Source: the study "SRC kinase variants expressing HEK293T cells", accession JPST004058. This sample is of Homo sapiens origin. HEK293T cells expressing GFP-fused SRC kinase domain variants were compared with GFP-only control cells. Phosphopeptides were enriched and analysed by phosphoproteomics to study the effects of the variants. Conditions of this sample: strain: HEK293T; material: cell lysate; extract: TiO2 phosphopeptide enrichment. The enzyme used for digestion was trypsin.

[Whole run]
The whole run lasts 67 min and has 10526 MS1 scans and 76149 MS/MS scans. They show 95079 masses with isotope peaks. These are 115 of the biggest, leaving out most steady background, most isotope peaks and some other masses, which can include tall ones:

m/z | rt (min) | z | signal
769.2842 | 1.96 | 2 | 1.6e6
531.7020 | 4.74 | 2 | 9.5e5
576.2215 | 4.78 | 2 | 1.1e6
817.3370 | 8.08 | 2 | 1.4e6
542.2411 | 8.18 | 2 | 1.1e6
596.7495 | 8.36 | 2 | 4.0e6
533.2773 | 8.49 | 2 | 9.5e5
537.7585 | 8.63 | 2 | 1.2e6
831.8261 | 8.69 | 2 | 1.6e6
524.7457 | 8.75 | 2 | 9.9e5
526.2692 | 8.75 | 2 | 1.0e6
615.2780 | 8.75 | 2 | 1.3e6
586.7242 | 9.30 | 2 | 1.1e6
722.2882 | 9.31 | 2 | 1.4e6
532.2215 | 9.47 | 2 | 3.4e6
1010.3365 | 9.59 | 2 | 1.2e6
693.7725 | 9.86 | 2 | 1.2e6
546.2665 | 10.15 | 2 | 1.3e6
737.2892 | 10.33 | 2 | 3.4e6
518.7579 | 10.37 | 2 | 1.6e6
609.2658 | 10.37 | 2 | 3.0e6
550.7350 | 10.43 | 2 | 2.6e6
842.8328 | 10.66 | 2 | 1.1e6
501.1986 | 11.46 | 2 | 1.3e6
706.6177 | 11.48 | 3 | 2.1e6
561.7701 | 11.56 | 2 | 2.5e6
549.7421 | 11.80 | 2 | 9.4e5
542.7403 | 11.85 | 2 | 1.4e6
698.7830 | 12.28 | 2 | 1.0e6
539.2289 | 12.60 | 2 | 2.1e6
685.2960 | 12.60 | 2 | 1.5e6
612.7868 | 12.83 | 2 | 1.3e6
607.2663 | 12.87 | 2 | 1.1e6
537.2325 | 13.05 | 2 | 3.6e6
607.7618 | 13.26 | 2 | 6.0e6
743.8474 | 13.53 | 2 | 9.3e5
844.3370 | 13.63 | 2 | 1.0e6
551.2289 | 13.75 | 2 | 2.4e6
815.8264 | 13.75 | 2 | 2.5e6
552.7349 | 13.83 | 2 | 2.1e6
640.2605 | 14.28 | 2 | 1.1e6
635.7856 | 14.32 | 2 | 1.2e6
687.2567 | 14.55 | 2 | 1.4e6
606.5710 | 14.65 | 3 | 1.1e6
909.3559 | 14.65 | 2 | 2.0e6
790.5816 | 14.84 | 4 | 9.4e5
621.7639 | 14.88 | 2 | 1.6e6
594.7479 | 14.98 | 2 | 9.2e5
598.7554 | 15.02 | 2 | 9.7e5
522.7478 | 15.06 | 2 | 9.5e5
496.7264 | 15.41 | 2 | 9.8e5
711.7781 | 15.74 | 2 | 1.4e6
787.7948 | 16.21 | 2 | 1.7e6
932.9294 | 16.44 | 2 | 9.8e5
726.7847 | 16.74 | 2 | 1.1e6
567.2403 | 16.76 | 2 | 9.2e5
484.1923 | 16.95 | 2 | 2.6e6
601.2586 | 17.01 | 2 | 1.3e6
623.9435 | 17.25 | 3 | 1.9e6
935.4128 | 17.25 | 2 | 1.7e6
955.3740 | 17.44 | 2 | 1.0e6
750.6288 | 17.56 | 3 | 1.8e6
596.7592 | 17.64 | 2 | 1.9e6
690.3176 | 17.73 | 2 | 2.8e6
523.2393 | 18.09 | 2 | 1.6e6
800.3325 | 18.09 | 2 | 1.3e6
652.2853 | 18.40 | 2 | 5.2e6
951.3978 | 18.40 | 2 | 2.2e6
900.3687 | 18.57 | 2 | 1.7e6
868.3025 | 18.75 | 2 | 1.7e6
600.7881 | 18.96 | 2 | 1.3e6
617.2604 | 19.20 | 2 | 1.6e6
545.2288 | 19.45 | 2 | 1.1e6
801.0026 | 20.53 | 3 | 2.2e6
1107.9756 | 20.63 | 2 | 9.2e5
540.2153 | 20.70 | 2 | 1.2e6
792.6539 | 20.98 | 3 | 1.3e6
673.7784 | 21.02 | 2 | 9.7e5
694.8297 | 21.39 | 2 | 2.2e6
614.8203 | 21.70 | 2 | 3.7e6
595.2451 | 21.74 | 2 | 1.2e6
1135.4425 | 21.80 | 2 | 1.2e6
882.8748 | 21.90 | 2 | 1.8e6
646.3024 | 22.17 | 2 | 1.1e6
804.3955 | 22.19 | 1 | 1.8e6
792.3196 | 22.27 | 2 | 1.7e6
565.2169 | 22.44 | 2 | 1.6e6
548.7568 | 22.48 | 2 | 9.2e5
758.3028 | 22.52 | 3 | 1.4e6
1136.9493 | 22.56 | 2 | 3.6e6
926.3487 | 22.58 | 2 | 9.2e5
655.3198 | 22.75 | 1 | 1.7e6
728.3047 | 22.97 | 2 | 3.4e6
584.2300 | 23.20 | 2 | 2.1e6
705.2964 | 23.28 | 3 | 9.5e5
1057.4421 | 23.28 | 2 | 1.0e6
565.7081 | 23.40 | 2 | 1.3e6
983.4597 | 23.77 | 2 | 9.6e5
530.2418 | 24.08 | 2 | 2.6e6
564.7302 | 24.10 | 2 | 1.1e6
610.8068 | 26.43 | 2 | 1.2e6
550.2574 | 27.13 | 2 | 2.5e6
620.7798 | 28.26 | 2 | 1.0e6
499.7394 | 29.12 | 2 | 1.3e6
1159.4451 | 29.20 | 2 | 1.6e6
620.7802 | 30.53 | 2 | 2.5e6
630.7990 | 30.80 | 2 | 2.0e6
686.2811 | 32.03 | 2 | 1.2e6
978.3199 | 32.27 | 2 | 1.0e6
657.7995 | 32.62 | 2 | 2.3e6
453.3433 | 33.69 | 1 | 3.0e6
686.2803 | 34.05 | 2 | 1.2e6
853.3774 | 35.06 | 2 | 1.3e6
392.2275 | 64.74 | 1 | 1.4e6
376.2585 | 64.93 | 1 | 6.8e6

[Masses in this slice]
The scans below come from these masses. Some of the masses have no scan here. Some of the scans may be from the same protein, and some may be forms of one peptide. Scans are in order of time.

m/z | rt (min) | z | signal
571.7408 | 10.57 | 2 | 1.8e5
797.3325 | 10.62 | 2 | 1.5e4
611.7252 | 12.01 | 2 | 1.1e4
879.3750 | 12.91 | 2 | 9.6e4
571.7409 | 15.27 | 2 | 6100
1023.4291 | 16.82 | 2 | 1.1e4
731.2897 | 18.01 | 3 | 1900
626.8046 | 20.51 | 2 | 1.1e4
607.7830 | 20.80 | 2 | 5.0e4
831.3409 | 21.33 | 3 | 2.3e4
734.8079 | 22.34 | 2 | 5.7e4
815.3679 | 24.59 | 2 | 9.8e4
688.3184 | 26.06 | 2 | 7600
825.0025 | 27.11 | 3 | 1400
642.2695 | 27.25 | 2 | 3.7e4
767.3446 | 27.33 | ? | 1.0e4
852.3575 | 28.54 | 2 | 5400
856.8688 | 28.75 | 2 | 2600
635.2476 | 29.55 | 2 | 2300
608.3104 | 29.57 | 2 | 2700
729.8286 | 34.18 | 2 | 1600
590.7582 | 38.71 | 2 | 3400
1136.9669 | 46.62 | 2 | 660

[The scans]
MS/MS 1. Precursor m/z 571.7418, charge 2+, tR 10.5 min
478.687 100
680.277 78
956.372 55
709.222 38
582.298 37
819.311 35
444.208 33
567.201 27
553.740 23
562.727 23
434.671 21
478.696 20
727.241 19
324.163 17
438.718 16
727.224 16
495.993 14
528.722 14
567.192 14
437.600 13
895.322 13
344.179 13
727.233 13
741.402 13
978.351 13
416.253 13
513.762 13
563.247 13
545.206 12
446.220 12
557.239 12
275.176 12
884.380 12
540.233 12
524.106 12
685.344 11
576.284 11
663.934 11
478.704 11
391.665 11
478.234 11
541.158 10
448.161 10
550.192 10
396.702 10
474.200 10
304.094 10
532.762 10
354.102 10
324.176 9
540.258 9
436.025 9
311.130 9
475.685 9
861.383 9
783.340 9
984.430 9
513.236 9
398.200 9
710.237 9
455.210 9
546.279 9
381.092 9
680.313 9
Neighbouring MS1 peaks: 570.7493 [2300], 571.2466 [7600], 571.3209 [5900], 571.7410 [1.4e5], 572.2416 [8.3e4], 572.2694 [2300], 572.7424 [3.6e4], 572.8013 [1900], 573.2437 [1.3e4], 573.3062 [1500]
Identified fragments: y4 416.253, y5 +C[+57.0215] 576.284, y6 +Y[+79.9663] 819.311, y7 +H 956.372, y7²⁺ 478.687, b3 +SVH 324.163, b4 +Y[+79.9663] 567.192, b5 +C[+57.0215] 727.224, b7 +PA 895.322, b7²⁺ 448.161, b5-H2O 709.222, b8-H2O 978.351, prec-H2O²⁺ 562.727
Candidates, best first:
1) SVHY[+79.9663]C[+57.0215]PATK (confidence 99%)

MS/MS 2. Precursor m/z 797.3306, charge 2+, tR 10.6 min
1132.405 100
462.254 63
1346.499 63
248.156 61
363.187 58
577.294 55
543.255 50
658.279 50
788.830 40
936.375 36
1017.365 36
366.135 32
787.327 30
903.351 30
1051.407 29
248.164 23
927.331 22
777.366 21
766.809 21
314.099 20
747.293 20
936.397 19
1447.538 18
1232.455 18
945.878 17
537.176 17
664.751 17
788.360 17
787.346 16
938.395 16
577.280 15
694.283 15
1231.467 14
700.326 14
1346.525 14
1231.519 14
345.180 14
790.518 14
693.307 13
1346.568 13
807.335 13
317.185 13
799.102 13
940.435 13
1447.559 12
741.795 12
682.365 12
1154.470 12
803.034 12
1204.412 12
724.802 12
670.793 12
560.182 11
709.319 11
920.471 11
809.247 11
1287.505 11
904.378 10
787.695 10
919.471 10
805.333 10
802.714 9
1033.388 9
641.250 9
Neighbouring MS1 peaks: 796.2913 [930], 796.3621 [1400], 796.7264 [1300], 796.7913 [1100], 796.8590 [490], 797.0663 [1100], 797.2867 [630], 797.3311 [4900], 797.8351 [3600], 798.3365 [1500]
Identified fragments: y2 +TK 248.164, y3 +D 363.187, y4 +V 462.254, y5 +D 577.280, y7 +DD 807.335, y8 +E 936.375, y9 +D 1051.407, b5 543.255, b6 +D 658.279, b7 +E 787.327, b9 +DD 1017.365, b10 +D 1132.405, b11 +V 1231.467, b12 +D 1346.499, b13 +T 1447.538, y3-H2O 345.180, y9-H2O 1033.388, b6-NH3 641.250, b12-H2O²⁺ 664.751
Candidates, best first:
1) RAAEDDEDDDVDTK (confidence 99%)

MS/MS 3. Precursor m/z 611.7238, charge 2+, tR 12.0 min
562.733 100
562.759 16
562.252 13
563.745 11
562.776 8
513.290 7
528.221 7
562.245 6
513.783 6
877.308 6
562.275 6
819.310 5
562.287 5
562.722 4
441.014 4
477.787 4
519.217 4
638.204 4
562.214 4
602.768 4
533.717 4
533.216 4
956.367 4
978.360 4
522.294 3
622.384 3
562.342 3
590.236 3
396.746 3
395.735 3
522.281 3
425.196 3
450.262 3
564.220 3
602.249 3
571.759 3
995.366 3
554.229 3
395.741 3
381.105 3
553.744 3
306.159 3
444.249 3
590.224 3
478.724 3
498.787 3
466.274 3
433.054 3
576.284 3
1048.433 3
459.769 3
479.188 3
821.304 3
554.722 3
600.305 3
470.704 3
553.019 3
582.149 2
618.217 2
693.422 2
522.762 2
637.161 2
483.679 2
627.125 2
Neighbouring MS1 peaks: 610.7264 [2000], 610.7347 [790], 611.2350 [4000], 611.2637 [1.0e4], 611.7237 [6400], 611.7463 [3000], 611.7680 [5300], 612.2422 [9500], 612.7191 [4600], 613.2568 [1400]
Relative to scan 1, the neutral mass is about 79.96 Da heavier. The peaks in common include that scan's y5, y6 and y7.
Identified fragments: y5 576.284, y6 +Y[+79.9663] 819.310, y7 +H 956.367, y8²⁺ +V 528.221, y8-H2O²⁺ 519.217, b3-H3PO4 306.159, b7-H3PO4 877.308, b8-H3PO4 978.360, prec-H3PO4²⁺ 562.733
Candidates, best first:
1) S[+79.9663]VHY[+79.9663]C[+57.0215]PATK (confidence 99%)

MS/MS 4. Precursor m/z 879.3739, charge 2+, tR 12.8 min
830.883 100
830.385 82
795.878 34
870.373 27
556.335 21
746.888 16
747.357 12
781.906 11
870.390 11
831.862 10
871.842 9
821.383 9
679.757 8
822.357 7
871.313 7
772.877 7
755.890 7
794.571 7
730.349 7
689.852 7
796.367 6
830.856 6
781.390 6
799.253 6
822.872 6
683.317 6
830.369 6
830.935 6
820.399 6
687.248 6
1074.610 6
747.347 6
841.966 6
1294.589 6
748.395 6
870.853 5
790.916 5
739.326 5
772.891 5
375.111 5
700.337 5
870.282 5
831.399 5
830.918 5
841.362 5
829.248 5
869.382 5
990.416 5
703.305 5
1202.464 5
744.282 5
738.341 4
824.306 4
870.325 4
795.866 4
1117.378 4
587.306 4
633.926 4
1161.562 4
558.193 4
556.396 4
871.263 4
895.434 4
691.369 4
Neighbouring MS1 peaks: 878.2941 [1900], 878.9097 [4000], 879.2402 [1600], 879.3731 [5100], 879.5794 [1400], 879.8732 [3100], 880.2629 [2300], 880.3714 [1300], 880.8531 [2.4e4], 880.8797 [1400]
Identified fragments: no assignments
Candidates, best first: unassigned

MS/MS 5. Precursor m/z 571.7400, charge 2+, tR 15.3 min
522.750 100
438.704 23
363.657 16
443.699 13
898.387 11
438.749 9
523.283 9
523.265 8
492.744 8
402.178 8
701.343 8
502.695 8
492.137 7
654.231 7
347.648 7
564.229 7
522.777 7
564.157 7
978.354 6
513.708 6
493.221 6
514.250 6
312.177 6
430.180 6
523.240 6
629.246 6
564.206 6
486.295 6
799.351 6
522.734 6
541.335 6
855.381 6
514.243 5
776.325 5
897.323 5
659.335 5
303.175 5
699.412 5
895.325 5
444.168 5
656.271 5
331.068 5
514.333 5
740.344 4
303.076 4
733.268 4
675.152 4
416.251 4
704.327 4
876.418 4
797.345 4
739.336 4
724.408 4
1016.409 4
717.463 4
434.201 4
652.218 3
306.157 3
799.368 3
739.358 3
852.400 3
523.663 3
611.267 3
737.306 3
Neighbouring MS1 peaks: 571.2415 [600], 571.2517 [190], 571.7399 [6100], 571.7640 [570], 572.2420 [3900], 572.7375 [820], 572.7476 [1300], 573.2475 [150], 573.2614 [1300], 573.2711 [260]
Identified fragments: y4 416.251, y6 +YC[+57.0215] 739.336, y7 +H 876.418, y7²⁺ 438.704, b7 895.325, b3-H3PO4 306.157, b5-H3PO4 629.246, b6-H3PO4²⁺ 363.657, b7-H3PO4 797.345, b8-H3PO4 898.387, b8-H2O 978.354, prec-H3PO4²⁺ 522.750
Candidates, best first:
1) S[+79.9663]VHYC[+57.0215]PATK (confidence 99%)

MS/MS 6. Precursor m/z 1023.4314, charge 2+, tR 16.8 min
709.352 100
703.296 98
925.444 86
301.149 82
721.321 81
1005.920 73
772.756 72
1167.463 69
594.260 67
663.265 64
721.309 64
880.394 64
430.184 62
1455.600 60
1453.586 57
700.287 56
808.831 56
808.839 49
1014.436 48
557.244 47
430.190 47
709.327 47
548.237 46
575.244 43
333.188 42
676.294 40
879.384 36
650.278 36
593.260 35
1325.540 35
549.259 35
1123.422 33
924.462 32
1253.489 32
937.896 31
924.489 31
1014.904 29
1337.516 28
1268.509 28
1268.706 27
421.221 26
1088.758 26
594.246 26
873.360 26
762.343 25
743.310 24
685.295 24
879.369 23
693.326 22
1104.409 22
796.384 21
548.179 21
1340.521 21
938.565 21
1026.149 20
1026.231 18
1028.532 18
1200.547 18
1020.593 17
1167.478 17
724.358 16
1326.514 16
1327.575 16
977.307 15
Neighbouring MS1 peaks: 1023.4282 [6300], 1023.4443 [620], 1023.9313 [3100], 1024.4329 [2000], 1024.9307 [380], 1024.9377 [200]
Identified fragments: no assignments
Candidates, best first: unassigned

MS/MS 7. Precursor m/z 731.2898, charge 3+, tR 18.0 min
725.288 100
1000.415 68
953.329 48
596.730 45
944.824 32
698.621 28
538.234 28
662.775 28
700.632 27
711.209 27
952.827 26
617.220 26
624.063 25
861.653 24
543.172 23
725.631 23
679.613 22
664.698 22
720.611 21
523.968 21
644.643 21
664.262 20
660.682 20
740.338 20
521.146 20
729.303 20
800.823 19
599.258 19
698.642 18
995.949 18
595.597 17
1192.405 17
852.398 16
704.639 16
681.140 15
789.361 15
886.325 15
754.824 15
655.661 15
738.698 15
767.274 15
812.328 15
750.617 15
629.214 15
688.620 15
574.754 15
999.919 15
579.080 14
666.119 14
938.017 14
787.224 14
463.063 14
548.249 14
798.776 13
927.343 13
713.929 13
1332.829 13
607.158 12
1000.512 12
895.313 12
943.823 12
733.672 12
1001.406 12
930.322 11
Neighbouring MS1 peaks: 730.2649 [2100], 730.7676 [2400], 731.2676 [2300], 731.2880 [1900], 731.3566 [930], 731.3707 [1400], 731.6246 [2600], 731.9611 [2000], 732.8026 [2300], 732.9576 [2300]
Identified fragments: y7 1000.415, b8²⁺ 596.730, b12²⁺ 895.313, b13²⁺ +D 952.827, y6-NH3 886.325, b13-H2O²⁺ 943.823, prec-H3PO4³⁺ 698.621, prec-H2O³⁺ 725.288, b13²⁺ 13C 953.329
Candidates, best first:
1) EYRDY[+79.9663]RNDPY[+79.9663]EQDIR (confidence 35%)
2) EY[+79.9663]RDYRNDPY[+79.9663]EQDIR (confidence 25%)

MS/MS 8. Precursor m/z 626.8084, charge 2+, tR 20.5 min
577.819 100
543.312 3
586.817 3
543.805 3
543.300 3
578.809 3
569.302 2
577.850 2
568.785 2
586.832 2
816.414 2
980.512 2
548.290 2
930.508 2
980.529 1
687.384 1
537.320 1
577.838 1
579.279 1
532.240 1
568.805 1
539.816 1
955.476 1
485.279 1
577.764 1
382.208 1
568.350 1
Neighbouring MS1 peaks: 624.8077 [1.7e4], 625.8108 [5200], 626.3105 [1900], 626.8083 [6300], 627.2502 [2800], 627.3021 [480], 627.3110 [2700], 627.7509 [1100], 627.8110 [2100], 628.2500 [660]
Identified fragments: y6 687.384, y7 +E 816.414, y9²⁺ +RI 543.312, y4-NH3 485.279, b9-H3PO4 980.512, prec-H3PO4²⁺ 577.819
Candidates, best first:
1) S[+79.9663]RIEQGIVDR (confidence 90%)

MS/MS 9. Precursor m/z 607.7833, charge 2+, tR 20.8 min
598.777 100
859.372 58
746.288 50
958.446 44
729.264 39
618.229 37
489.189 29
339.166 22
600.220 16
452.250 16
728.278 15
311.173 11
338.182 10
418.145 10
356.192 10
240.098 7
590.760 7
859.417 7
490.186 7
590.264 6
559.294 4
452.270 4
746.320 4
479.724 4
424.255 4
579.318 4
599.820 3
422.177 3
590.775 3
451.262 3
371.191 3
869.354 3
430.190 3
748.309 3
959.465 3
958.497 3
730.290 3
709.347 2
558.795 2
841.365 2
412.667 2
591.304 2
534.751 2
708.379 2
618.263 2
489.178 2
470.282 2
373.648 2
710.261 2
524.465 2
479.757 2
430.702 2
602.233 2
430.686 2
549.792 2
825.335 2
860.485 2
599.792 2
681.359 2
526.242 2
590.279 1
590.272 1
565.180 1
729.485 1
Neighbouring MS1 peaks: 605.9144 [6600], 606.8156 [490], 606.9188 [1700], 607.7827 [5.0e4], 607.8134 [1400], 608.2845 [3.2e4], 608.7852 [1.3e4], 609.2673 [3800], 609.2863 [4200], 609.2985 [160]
Identified fragments: y2 +Y[+79.9663]R 418.145, y3 +A 489.189, y4 +E 618.229, y5 +Q 746.288, y5²⁺ 373.648, y6 +L 859.372, y6²⁺ 430.190, y7 +V 958.446, y7²⁺ 479.724, b3 +QQV 356.192, y4-H2O 600.220, y5-H2O 728.278, y5-NH3 729.264, y6-H2O 841.365, y8-H2O²⁺ 534.751, b2-NH3 240.098, b3-H2O 338.182, b3-NH3 339.166, b4-H2O 451.262, b4-NH3 452.250, b6-NH3 709.347, prec-H3PO4²⁺ 558.795, prec-H2O²⁺ 598.777, int LQE 371.191
Candidates, best first:
1) QQVLQEAY[+79.9663]R (confidence 99%)

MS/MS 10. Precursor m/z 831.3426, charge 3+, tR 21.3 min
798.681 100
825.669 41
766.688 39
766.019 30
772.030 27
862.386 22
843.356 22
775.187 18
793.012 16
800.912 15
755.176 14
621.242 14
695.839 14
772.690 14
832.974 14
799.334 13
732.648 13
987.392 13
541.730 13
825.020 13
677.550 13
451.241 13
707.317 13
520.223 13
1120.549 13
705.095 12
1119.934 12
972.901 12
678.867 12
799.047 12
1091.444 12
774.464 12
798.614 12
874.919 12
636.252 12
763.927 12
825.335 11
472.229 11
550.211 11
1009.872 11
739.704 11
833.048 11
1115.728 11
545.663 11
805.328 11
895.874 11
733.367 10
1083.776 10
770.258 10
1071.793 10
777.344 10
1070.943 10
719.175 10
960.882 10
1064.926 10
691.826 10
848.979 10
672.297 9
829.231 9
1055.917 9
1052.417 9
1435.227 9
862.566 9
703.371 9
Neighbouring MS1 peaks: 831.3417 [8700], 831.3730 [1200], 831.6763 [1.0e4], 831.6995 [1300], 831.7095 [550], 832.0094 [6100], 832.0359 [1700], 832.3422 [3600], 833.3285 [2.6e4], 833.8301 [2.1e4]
Identified fragments: y6 770.258, y8²⁺ +RL 520.223, y18²⁺ 1055.917, y19²⁺ +Q 1119.934, b14²⁺ 805.328, y6-H3PO4 672.297, y19-H3PO4²⁺ 1070.943, b4-H3PO4 451.241, b8-H3PO4 843.356, prec-H3PO4³⁺ 798.681, prec-H2O³⁺ 825.335, prec-NH3³⁺ 825.669
Candidates, best first:
1) RPQS[+79.9663]PGAS[+79.9663]PSQAERLPSDS[+79.9663]ER (confidence 35%)
2) RPQS[+79.9663]PGAS[+79.9663]PSQAERLPS[+79.9663]DSER (confidence 25%)
3) RPQS[+79.9663]PGASPS[+79.9663]QAERLPSDS[+79.9663]ER (confidence 5%)

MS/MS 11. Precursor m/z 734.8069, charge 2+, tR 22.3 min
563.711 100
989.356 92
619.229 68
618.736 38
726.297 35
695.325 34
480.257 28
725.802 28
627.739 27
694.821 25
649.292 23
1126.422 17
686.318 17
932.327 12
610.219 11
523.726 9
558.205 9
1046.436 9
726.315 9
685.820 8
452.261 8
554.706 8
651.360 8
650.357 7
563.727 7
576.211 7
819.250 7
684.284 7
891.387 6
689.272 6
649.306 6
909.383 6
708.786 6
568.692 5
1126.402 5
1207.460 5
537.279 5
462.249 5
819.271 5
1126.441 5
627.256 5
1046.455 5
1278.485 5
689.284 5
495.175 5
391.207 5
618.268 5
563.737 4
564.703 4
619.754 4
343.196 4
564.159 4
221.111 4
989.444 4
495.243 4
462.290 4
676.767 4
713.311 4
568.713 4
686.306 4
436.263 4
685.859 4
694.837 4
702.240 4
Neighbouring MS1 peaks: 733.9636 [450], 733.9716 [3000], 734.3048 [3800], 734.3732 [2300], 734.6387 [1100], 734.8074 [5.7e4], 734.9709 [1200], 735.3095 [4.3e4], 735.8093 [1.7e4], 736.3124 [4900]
Identified fragments: y4 576.211, y5 +Y[+79.9663] 819.250, y6 +L 932.327, y7 +G 989.356, y7²⁺ 495.175, y8 +H 1126.402, y8²⁺ 563.711, y9²⁺ +Q 627.739, y10²⁺ +L 684.284, b3 +TLQ 343.196, b4 +H 480.257, b5 +G 537.279, b6 +L 650.357, b8²⁺ +Y[+79.9663]Y[+79.9663] 568.713, b9 +A 1207.460, y4-H2O 558.205, y8-H2O²⁺ 554.706, y9-H2O²⁺ 618.736, y9-NH3²⁺ 619.229, b4-H2O 462.249, a4 452.261, prec-H3PO4²⁺ 685.820, prec-H2O²⁺ 725.802, prec-NH3²⁺ 726.297
Candidates, best first:
1) TLQHGLY[+79.9663]Y[+79.9663]ASR (confidence 98%)

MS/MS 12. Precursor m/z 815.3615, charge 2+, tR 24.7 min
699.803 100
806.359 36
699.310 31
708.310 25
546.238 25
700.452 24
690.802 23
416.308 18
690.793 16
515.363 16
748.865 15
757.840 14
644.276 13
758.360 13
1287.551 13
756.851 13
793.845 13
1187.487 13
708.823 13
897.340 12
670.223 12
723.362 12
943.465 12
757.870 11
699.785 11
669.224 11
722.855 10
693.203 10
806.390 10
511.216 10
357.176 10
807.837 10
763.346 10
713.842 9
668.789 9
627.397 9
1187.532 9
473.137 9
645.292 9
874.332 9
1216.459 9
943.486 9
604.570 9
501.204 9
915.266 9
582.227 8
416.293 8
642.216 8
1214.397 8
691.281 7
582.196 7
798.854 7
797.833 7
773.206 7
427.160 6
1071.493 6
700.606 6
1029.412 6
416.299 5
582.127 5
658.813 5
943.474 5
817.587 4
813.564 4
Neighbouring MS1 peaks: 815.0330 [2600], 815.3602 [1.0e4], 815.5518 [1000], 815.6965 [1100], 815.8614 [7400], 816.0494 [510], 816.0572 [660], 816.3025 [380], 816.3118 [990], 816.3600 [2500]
Identified fragments: y3 +LKR 416.299, y4 +V 515.363, y6 +GQ 700.452, y7 +Y[+79.9663] 943.474, y9 +TY[+79.9663] 1287.551, y9²⁺ 644.276, y10²⁺ +Q 708.310, y11²⁺ +V 757.840, b9 1214.397, y10-H2O²⁺ 699.310, y10-NH3²⁺ 699.803, b5-H2O 669.224, b5-NH3 670.223, prec-H2O²⁺ 806.359
Candidates, best first:
1) DVQTY[+79.9663]Y[+79.9663]GQVLKR (confidence 98%)

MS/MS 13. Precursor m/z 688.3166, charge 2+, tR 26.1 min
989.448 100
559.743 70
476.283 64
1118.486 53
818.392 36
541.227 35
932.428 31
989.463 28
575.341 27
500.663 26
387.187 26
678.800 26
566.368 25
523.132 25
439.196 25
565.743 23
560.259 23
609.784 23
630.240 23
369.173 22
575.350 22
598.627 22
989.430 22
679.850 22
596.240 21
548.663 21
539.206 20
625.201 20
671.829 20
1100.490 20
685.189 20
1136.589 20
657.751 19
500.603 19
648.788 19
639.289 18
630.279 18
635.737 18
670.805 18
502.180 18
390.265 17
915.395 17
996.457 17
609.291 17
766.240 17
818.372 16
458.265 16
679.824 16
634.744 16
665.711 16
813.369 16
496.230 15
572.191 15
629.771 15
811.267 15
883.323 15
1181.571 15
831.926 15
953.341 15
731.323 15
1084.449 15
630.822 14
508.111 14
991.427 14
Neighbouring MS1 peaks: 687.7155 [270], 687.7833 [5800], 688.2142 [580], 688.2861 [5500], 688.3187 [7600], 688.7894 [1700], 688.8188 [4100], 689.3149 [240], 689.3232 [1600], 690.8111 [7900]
Identified fragments: y4 476.283, y5 +V 575.350, y6 +Y[+79.9663] 818.372, y7 +N 932.428, y8 +G 989.448, y9 +E 1118.486, y9²⁺ 559.743, y10²⁺ +V 609.291, b4 387.187, y4-H2O 458.265, y7-NH3 915.395, y9-H2O 1100.490, b4-H2O 369.173, b6-NH3 541.227, b8-NH3 883.323
Candidates, best first:
1) GTVEGNY[+79.9663]VSLTR (confidence 99%)

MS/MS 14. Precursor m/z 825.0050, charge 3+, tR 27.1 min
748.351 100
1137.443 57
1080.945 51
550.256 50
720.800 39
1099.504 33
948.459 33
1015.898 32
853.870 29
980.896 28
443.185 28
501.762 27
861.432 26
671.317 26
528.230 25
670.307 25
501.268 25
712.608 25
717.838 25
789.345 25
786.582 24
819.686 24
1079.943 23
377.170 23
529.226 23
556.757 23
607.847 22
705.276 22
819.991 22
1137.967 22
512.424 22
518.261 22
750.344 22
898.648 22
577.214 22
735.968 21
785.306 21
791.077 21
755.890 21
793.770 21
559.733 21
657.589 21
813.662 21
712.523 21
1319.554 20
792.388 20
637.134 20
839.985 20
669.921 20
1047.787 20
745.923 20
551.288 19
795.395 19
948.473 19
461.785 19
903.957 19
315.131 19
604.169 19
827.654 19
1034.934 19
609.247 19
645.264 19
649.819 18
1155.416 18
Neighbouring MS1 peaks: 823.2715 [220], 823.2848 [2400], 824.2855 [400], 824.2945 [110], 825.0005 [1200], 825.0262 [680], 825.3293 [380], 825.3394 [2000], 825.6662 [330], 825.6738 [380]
Identified fragments: y13²⁺ 720.800, y18²⁺ 1015.898, y20²⁺ +GA 1079.943, y21²⁺ +D 1137.443, b3 +AQD 315.131, b5 +GA 443.185, b7 +AM 645.264, b22-NH3²⁺ 1155.416
Candidates, best first:
1) AQDGAAMEMQPLKS[+79.9663]EEGGDGDEK (confidence 60%)

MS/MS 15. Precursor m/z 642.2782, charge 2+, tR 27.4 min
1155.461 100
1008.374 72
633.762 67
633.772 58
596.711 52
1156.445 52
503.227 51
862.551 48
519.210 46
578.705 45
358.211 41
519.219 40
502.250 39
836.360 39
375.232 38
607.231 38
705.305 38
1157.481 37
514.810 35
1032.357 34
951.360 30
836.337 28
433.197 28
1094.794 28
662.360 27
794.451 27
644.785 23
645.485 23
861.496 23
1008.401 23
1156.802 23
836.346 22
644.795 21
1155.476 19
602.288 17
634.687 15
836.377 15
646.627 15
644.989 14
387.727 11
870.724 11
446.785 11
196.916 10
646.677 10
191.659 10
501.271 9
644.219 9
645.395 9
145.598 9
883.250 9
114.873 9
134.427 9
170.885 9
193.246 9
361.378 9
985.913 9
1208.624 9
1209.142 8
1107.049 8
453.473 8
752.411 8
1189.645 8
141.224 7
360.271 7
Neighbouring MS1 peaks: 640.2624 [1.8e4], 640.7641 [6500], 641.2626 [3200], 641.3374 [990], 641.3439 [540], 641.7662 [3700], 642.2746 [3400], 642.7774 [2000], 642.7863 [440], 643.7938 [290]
Identified fragments: y3 +SIR 375.232, y5 +SY[+79.9663] 705.305, y6 +M 836.337, y7 +D 951.360, y8 +G 1008.374, y9 +F 1155.461, y3-NH3 358.211, prec-NH3²⁺ 633.762
Candidates, best first:
1) KFGDMSY[+79.9663]SIR (confidence 99%)

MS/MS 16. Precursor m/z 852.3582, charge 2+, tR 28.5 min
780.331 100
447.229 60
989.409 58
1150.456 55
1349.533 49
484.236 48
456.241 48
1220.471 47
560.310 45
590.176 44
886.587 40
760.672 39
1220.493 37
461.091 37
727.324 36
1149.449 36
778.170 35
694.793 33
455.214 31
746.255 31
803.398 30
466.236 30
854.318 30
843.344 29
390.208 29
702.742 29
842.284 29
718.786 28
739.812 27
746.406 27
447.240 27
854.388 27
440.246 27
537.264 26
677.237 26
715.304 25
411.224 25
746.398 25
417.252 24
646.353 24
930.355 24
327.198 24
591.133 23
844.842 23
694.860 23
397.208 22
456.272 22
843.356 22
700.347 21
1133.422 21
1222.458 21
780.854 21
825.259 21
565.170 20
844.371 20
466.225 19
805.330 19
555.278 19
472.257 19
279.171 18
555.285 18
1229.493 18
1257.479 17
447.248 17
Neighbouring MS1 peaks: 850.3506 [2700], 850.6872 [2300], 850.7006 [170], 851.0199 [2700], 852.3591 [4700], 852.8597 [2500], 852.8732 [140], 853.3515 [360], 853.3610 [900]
Identified fragments: y3 +QSR 390.208, y4 +G 447.229, y5 +L 560.310, y8 +Y[+79.9663]GE 989.409, y9 +C[+57.0215] 1149.449, y10 +A 1220.471, y11 +E 1349.533, y13²⁺ +PL 780.331, b5 484.236, b6 +A 555.278, b7 +C[+57.0215] 715.304, b11 1257.479, b5-H2O 466.225, b6-H2O 537.264, a5 456.241, a11 1229.493, prec-H2O²⁺ 843.356, int GPLE 397.208, int PLEA 411.224
Candidates, best first:
1) SGPLEAC[+57.0215]Y[+79.9663]GELGQSR (confidence 99%)

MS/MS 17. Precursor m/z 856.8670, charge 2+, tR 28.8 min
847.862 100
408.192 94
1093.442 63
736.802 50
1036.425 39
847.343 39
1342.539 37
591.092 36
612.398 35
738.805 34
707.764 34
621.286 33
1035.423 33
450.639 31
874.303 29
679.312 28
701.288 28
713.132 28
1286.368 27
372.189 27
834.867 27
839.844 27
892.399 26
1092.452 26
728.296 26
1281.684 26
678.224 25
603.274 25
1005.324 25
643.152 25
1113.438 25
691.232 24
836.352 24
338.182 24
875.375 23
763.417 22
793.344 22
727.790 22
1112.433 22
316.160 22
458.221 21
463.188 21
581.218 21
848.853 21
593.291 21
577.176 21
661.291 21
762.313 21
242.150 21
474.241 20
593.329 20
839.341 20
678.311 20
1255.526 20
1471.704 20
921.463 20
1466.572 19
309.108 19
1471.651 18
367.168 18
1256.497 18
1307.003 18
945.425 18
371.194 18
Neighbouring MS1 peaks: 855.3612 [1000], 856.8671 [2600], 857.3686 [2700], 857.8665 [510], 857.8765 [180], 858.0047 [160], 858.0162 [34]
Identified fragments: y3 +C[+57.0215]TK 408.192, y8 1035.423, y9 +G 1092.452, y10 +Y 1255.526, y11 +S 1342.539, b2 +IQ 242.150, b3 +E 371.194, b4 +S 458.221, b5 +Y 621.286, b6 +G 678.311, b7 +D 793.344, b8 +V 892.399, y12-NH3²⁺ 727.790, b5-H2O 603.274, b6-NH3 661.291, b8-NH3 875.375, a5 593.291, prec-H2O²⁺ 847.862, y12-NH3²⁺ 13C 728.296, y8 13C 1036.425
Candidates, best first:
1) IQESYGDVY[+79.9663]GIC[+57.0215]TK (confidence 99%)

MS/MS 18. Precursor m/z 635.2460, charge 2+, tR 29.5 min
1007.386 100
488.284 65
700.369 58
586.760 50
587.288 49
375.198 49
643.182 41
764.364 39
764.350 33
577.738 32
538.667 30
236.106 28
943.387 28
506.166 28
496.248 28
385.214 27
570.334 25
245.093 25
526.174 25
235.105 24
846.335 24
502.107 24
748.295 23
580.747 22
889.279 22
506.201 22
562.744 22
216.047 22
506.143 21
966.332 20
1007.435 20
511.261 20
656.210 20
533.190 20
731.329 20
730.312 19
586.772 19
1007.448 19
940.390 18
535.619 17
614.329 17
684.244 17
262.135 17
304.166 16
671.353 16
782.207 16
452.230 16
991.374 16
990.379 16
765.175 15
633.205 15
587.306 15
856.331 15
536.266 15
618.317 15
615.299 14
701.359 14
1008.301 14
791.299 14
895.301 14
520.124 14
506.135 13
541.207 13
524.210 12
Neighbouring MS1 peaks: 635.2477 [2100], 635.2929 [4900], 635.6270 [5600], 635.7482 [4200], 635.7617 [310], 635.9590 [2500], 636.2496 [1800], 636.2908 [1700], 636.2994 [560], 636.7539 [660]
Identified fragments: y2 +ER 304.166, y3 +A 375.198, y4 +L 488.284, y6 +EM[+15.9949] 764.364, y7 +Y[+79.9663] 1007.386, y8²⁺ +F 577.738, b3 +DFY[+79.9663] 506.135, b5 +EM[+15.9949] 782.207, b6 +L 895.301, b7 +A 966.332, y6-CH4SO 700.369, y7-NH3 990.379, b2-H2O 245.093, a2 235.105, int Y[+79.9663]EM[+15.9949]L 633.205, y7-NH3 13C 991.374
Candidates, best first:
1) DFY[+79.9663]EM[+15.9949]LAER (confidence 99%)

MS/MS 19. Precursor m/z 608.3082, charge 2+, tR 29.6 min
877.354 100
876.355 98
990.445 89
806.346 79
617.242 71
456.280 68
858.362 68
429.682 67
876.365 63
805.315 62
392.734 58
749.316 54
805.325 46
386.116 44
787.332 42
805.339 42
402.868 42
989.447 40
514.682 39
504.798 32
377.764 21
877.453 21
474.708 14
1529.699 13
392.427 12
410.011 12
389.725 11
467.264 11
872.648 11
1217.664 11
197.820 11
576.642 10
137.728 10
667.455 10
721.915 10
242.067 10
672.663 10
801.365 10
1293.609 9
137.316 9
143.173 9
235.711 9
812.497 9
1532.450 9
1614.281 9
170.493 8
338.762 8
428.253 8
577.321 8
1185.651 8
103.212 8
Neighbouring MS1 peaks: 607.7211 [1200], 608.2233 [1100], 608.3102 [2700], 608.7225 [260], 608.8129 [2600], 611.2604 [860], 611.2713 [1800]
Identified fragments: y7 805.325, y8 +A 876.365, y9 +I 989.447, y8-H2O 858.362, y8-H2O²⁺ 429.682
Candidates, best first:
1) LIIAGTSAY[+79.9663]AR (confidence 90%)

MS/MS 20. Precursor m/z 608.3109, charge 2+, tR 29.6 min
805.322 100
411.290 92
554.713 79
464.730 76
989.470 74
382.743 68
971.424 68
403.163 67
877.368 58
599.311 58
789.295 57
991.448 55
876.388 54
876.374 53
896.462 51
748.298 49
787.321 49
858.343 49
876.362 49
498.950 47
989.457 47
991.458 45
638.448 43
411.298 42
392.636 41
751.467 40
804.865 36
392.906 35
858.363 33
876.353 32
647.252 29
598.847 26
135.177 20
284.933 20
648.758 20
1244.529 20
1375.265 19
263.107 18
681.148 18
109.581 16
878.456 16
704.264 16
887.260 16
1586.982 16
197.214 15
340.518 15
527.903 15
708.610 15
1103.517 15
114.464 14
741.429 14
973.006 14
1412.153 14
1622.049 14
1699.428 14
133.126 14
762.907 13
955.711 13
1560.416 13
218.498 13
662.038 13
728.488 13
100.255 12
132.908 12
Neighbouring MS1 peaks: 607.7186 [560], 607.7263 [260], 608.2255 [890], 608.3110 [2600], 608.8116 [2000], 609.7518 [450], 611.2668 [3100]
Same precursor as scan 19 and at about the same time. The peaks in common include that scan's y7, y8 and y9.
Identified fragments: y5 647.252, y6 +T 748.298, y7 +G 805.322, y7²⁺ 403.163, y8 +A 876.362, y9 +I 989.457, b4 411.298, y7-H2O 787.321, y8-H2O 858.343, y9-H2O 971.424, prec-H2O²⁺ 599.311
Candidates, best first:
1) LIIAGTSAY[+79.9663]AR (confidence 99%)

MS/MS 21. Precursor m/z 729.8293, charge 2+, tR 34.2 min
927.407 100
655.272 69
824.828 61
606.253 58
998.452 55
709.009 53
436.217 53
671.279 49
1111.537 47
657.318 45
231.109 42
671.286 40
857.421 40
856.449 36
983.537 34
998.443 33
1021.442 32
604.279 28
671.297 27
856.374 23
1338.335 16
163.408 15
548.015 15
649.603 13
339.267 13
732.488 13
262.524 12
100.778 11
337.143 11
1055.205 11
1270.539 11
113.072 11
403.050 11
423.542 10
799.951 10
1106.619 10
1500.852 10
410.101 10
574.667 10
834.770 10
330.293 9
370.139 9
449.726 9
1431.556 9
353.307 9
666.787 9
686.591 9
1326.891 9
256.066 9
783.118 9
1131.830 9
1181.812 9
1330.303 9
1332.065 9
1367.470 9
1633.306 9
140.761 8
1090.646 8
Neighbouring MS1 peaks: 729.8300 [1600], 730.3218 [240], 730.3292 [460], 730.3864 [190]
Identified fragments: y5 671.286, y7 +AN 856.374, y8 +A 927.407, y9 +A 998.443, y10 +L 1111.537
Candidates, best first:
1) C[+57.0215]SVLAAANPVY[+79.9663]GR via the M+1 peak (confidence 55%)

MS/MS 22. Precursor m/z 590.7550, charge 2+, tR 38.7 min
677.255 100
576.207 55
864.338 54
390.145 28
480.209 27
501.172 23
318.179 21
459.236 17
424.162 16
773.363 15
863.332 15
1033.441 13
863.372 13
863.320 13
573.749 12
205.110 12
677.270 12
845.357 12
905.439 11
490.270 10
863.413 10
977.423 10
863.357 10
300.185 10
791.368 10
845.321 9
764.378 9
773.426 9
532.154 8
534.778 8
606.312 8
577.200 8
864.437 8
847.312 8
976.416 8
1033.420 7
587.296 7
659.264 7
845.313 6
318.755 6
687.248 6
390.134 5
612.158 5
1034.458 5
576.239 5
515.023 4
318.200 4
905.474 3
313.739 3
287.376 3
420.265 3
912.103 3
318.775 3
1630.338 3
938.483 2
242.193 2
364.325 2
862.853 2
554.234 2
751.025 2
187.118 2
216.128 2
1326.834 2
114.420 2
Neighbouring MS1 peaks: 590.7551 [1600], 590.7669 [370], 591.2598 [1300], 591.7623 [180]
Identified fragments: y2 +Y[+79.9663]K 390.145, y4 +GE 576.207, y5 +T 677.255, y6 +W 863.332, y7 +I 976.416, y8 +G 1033.441, b3 +FGI 318.179, b7 791.368, y3-H2O 501.172, y6-H2O 845.321, b5-H2O 587.296, b7-H2O 773.363
Candidates, best first:
1) FGIWTGEY[+79.9663]K (confidence 90%)

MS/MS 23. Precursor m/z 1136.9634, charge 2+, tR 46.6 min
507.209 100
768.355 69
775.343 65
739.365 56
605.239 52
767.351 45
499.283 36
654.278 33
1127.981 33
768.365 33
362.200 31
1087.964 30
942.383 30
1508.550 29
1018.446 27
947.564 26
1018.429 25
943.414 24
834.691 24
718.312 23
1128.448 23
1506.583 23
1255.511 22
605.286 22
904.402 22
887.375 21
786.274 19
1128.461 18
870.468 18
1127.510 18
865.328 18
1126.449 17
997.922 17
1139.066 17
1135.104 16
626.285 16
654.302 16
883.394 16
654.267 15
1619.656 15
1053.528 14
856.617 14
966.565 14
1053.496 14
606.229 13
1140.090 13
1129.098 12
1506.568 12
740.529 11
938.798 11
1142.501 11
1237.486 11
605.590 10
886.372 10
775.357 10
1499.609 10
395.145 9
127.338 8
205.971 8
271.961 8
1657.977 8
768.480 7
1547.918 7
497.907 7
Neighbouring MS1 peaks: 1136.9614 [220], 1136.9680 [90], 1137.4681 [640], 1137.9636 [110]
Identified fragments: y3 +QSK 362.200, y4 +Y[+79.9663] 605.239, y5 +I 718.312, y6 +G 775.343, y8 +DQ 1018.429, y12 1506.568, y13 +L 1619.656, y16²⁺ +LDF 997.922, b4 507.209, b5 +F 654.278, b6 +L 767.351, b9 +DDE 1126.449, b10 +E 1255.511, y7-NH3 886.372, b10-H2O 1237.486, a5 626.285, a6 739.365, prec-H3PO4²⁺ 1087.964, prec-NH3²⁺ 1128.448
Candidates, best first:
1) DYLDFLDDEEDQGIY[+79.9663]QSK (confidence 99%)

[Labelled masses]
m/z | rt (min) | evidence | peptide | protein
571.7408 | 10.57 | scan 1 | SVHY[+79.9663]C[+57.0215]PATK | MCM3
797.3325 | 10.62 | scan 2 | RAAEDDEDDDVDTK | PTMA
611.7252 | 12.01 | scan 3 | S[+79.9663]VHY[+79.9663]C[+57.0215]PATK | MCM3
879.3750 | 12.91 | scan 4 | unlabelled | -
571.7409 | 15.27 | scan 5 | S[+79.9663]VHYC[+57.0215]PATK | MCM3
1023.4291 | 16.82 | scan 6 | unlabelled | -
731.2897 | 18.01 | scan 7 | EYRDY[+79.9663]RNDPY[+79.9663]EQDIR (only a guess) | SPEN, if the peptide is right
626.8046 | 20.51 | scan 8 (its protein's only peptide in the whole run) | S[+79.9663]RIEQGIVDR | LRRC8A (rests on one peptide)
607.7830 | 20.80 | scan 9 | QQVLQEAY[+79.9663]R | AS3MT
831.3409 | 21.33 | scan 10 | RPQS[+79.9663]PGAS[+79.9663]PSQAERLPSDS[+79.9663]ER (only a guess) | SPEN, if the peptide is right
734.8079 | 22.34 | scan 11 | TLQHGLY[+79.9663]Y[+79.9663]ASR | SPEN
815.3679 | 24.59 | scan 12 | DVQTY[+79.9663]Y[+79.9663]GQVLKR | AS3MT
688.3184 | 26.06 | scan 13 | GTVEGNY[+79.9663]VSLTR | RBL2
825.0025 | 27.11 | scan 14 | AQDGAAMEMQPLKS[+79.9663]EEGGDGDEK (uncertain) | ATP2B1, if the peptide is right
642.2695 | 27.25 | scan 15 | KFGDMSY[+79.9663]SIR | TPD52L1
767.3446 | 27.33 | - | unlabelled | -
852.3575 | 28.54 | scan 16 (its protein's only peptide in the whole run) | SGPLEAC[+57.0215]Y[+79.9663]GELGQSR | MTMR10 (rests on one peptide)
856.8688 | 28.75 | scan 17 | IQESYGDVY[+79.9663]GIC[+57.0215]TK | ATP2B1
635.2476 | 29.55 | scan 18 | DFY[+79.9663]EM[+15.9949]LAER | SPEN
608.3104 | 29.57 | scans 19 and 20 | LIIAGTSAY[+79.9663]AR | SHMT2
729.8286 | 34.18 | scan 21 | C[+57.0215]SVLAAANPVY[+79.9663]GR via the M+1 peak (uncertain) | MCM3, if the peptide is right
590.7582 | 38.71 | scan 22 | FGIWTGEY[+79.9663]K | ZCCHC3
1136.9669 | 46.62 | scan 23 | DYLDFLDDEEDQGIY[+79.9663]QSK | MCM3

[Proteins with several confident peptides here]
- Scans 1, 3, 5 and 23: 2 peptides of DNA replication licensing factor MCM3 (MCM3, P25205). These scans cover residues 18-35 and 144-152 of its 808 residues. Scan 21 may belong here too.
- Scans 9 and 12: 2 peptides of Arsenite methyltransferase (AS3MT, Q9HBK9). These scans cover residues 12-23 and 165-173 of its 375 residues.
- Scans 11 and 18: 2 peptides of Msx2-interacting protein (SPEN, Q96T58). These scans cover residues 177-187 and 608-616 of its 3664 residues. Scans 7 and 10 may belong here too.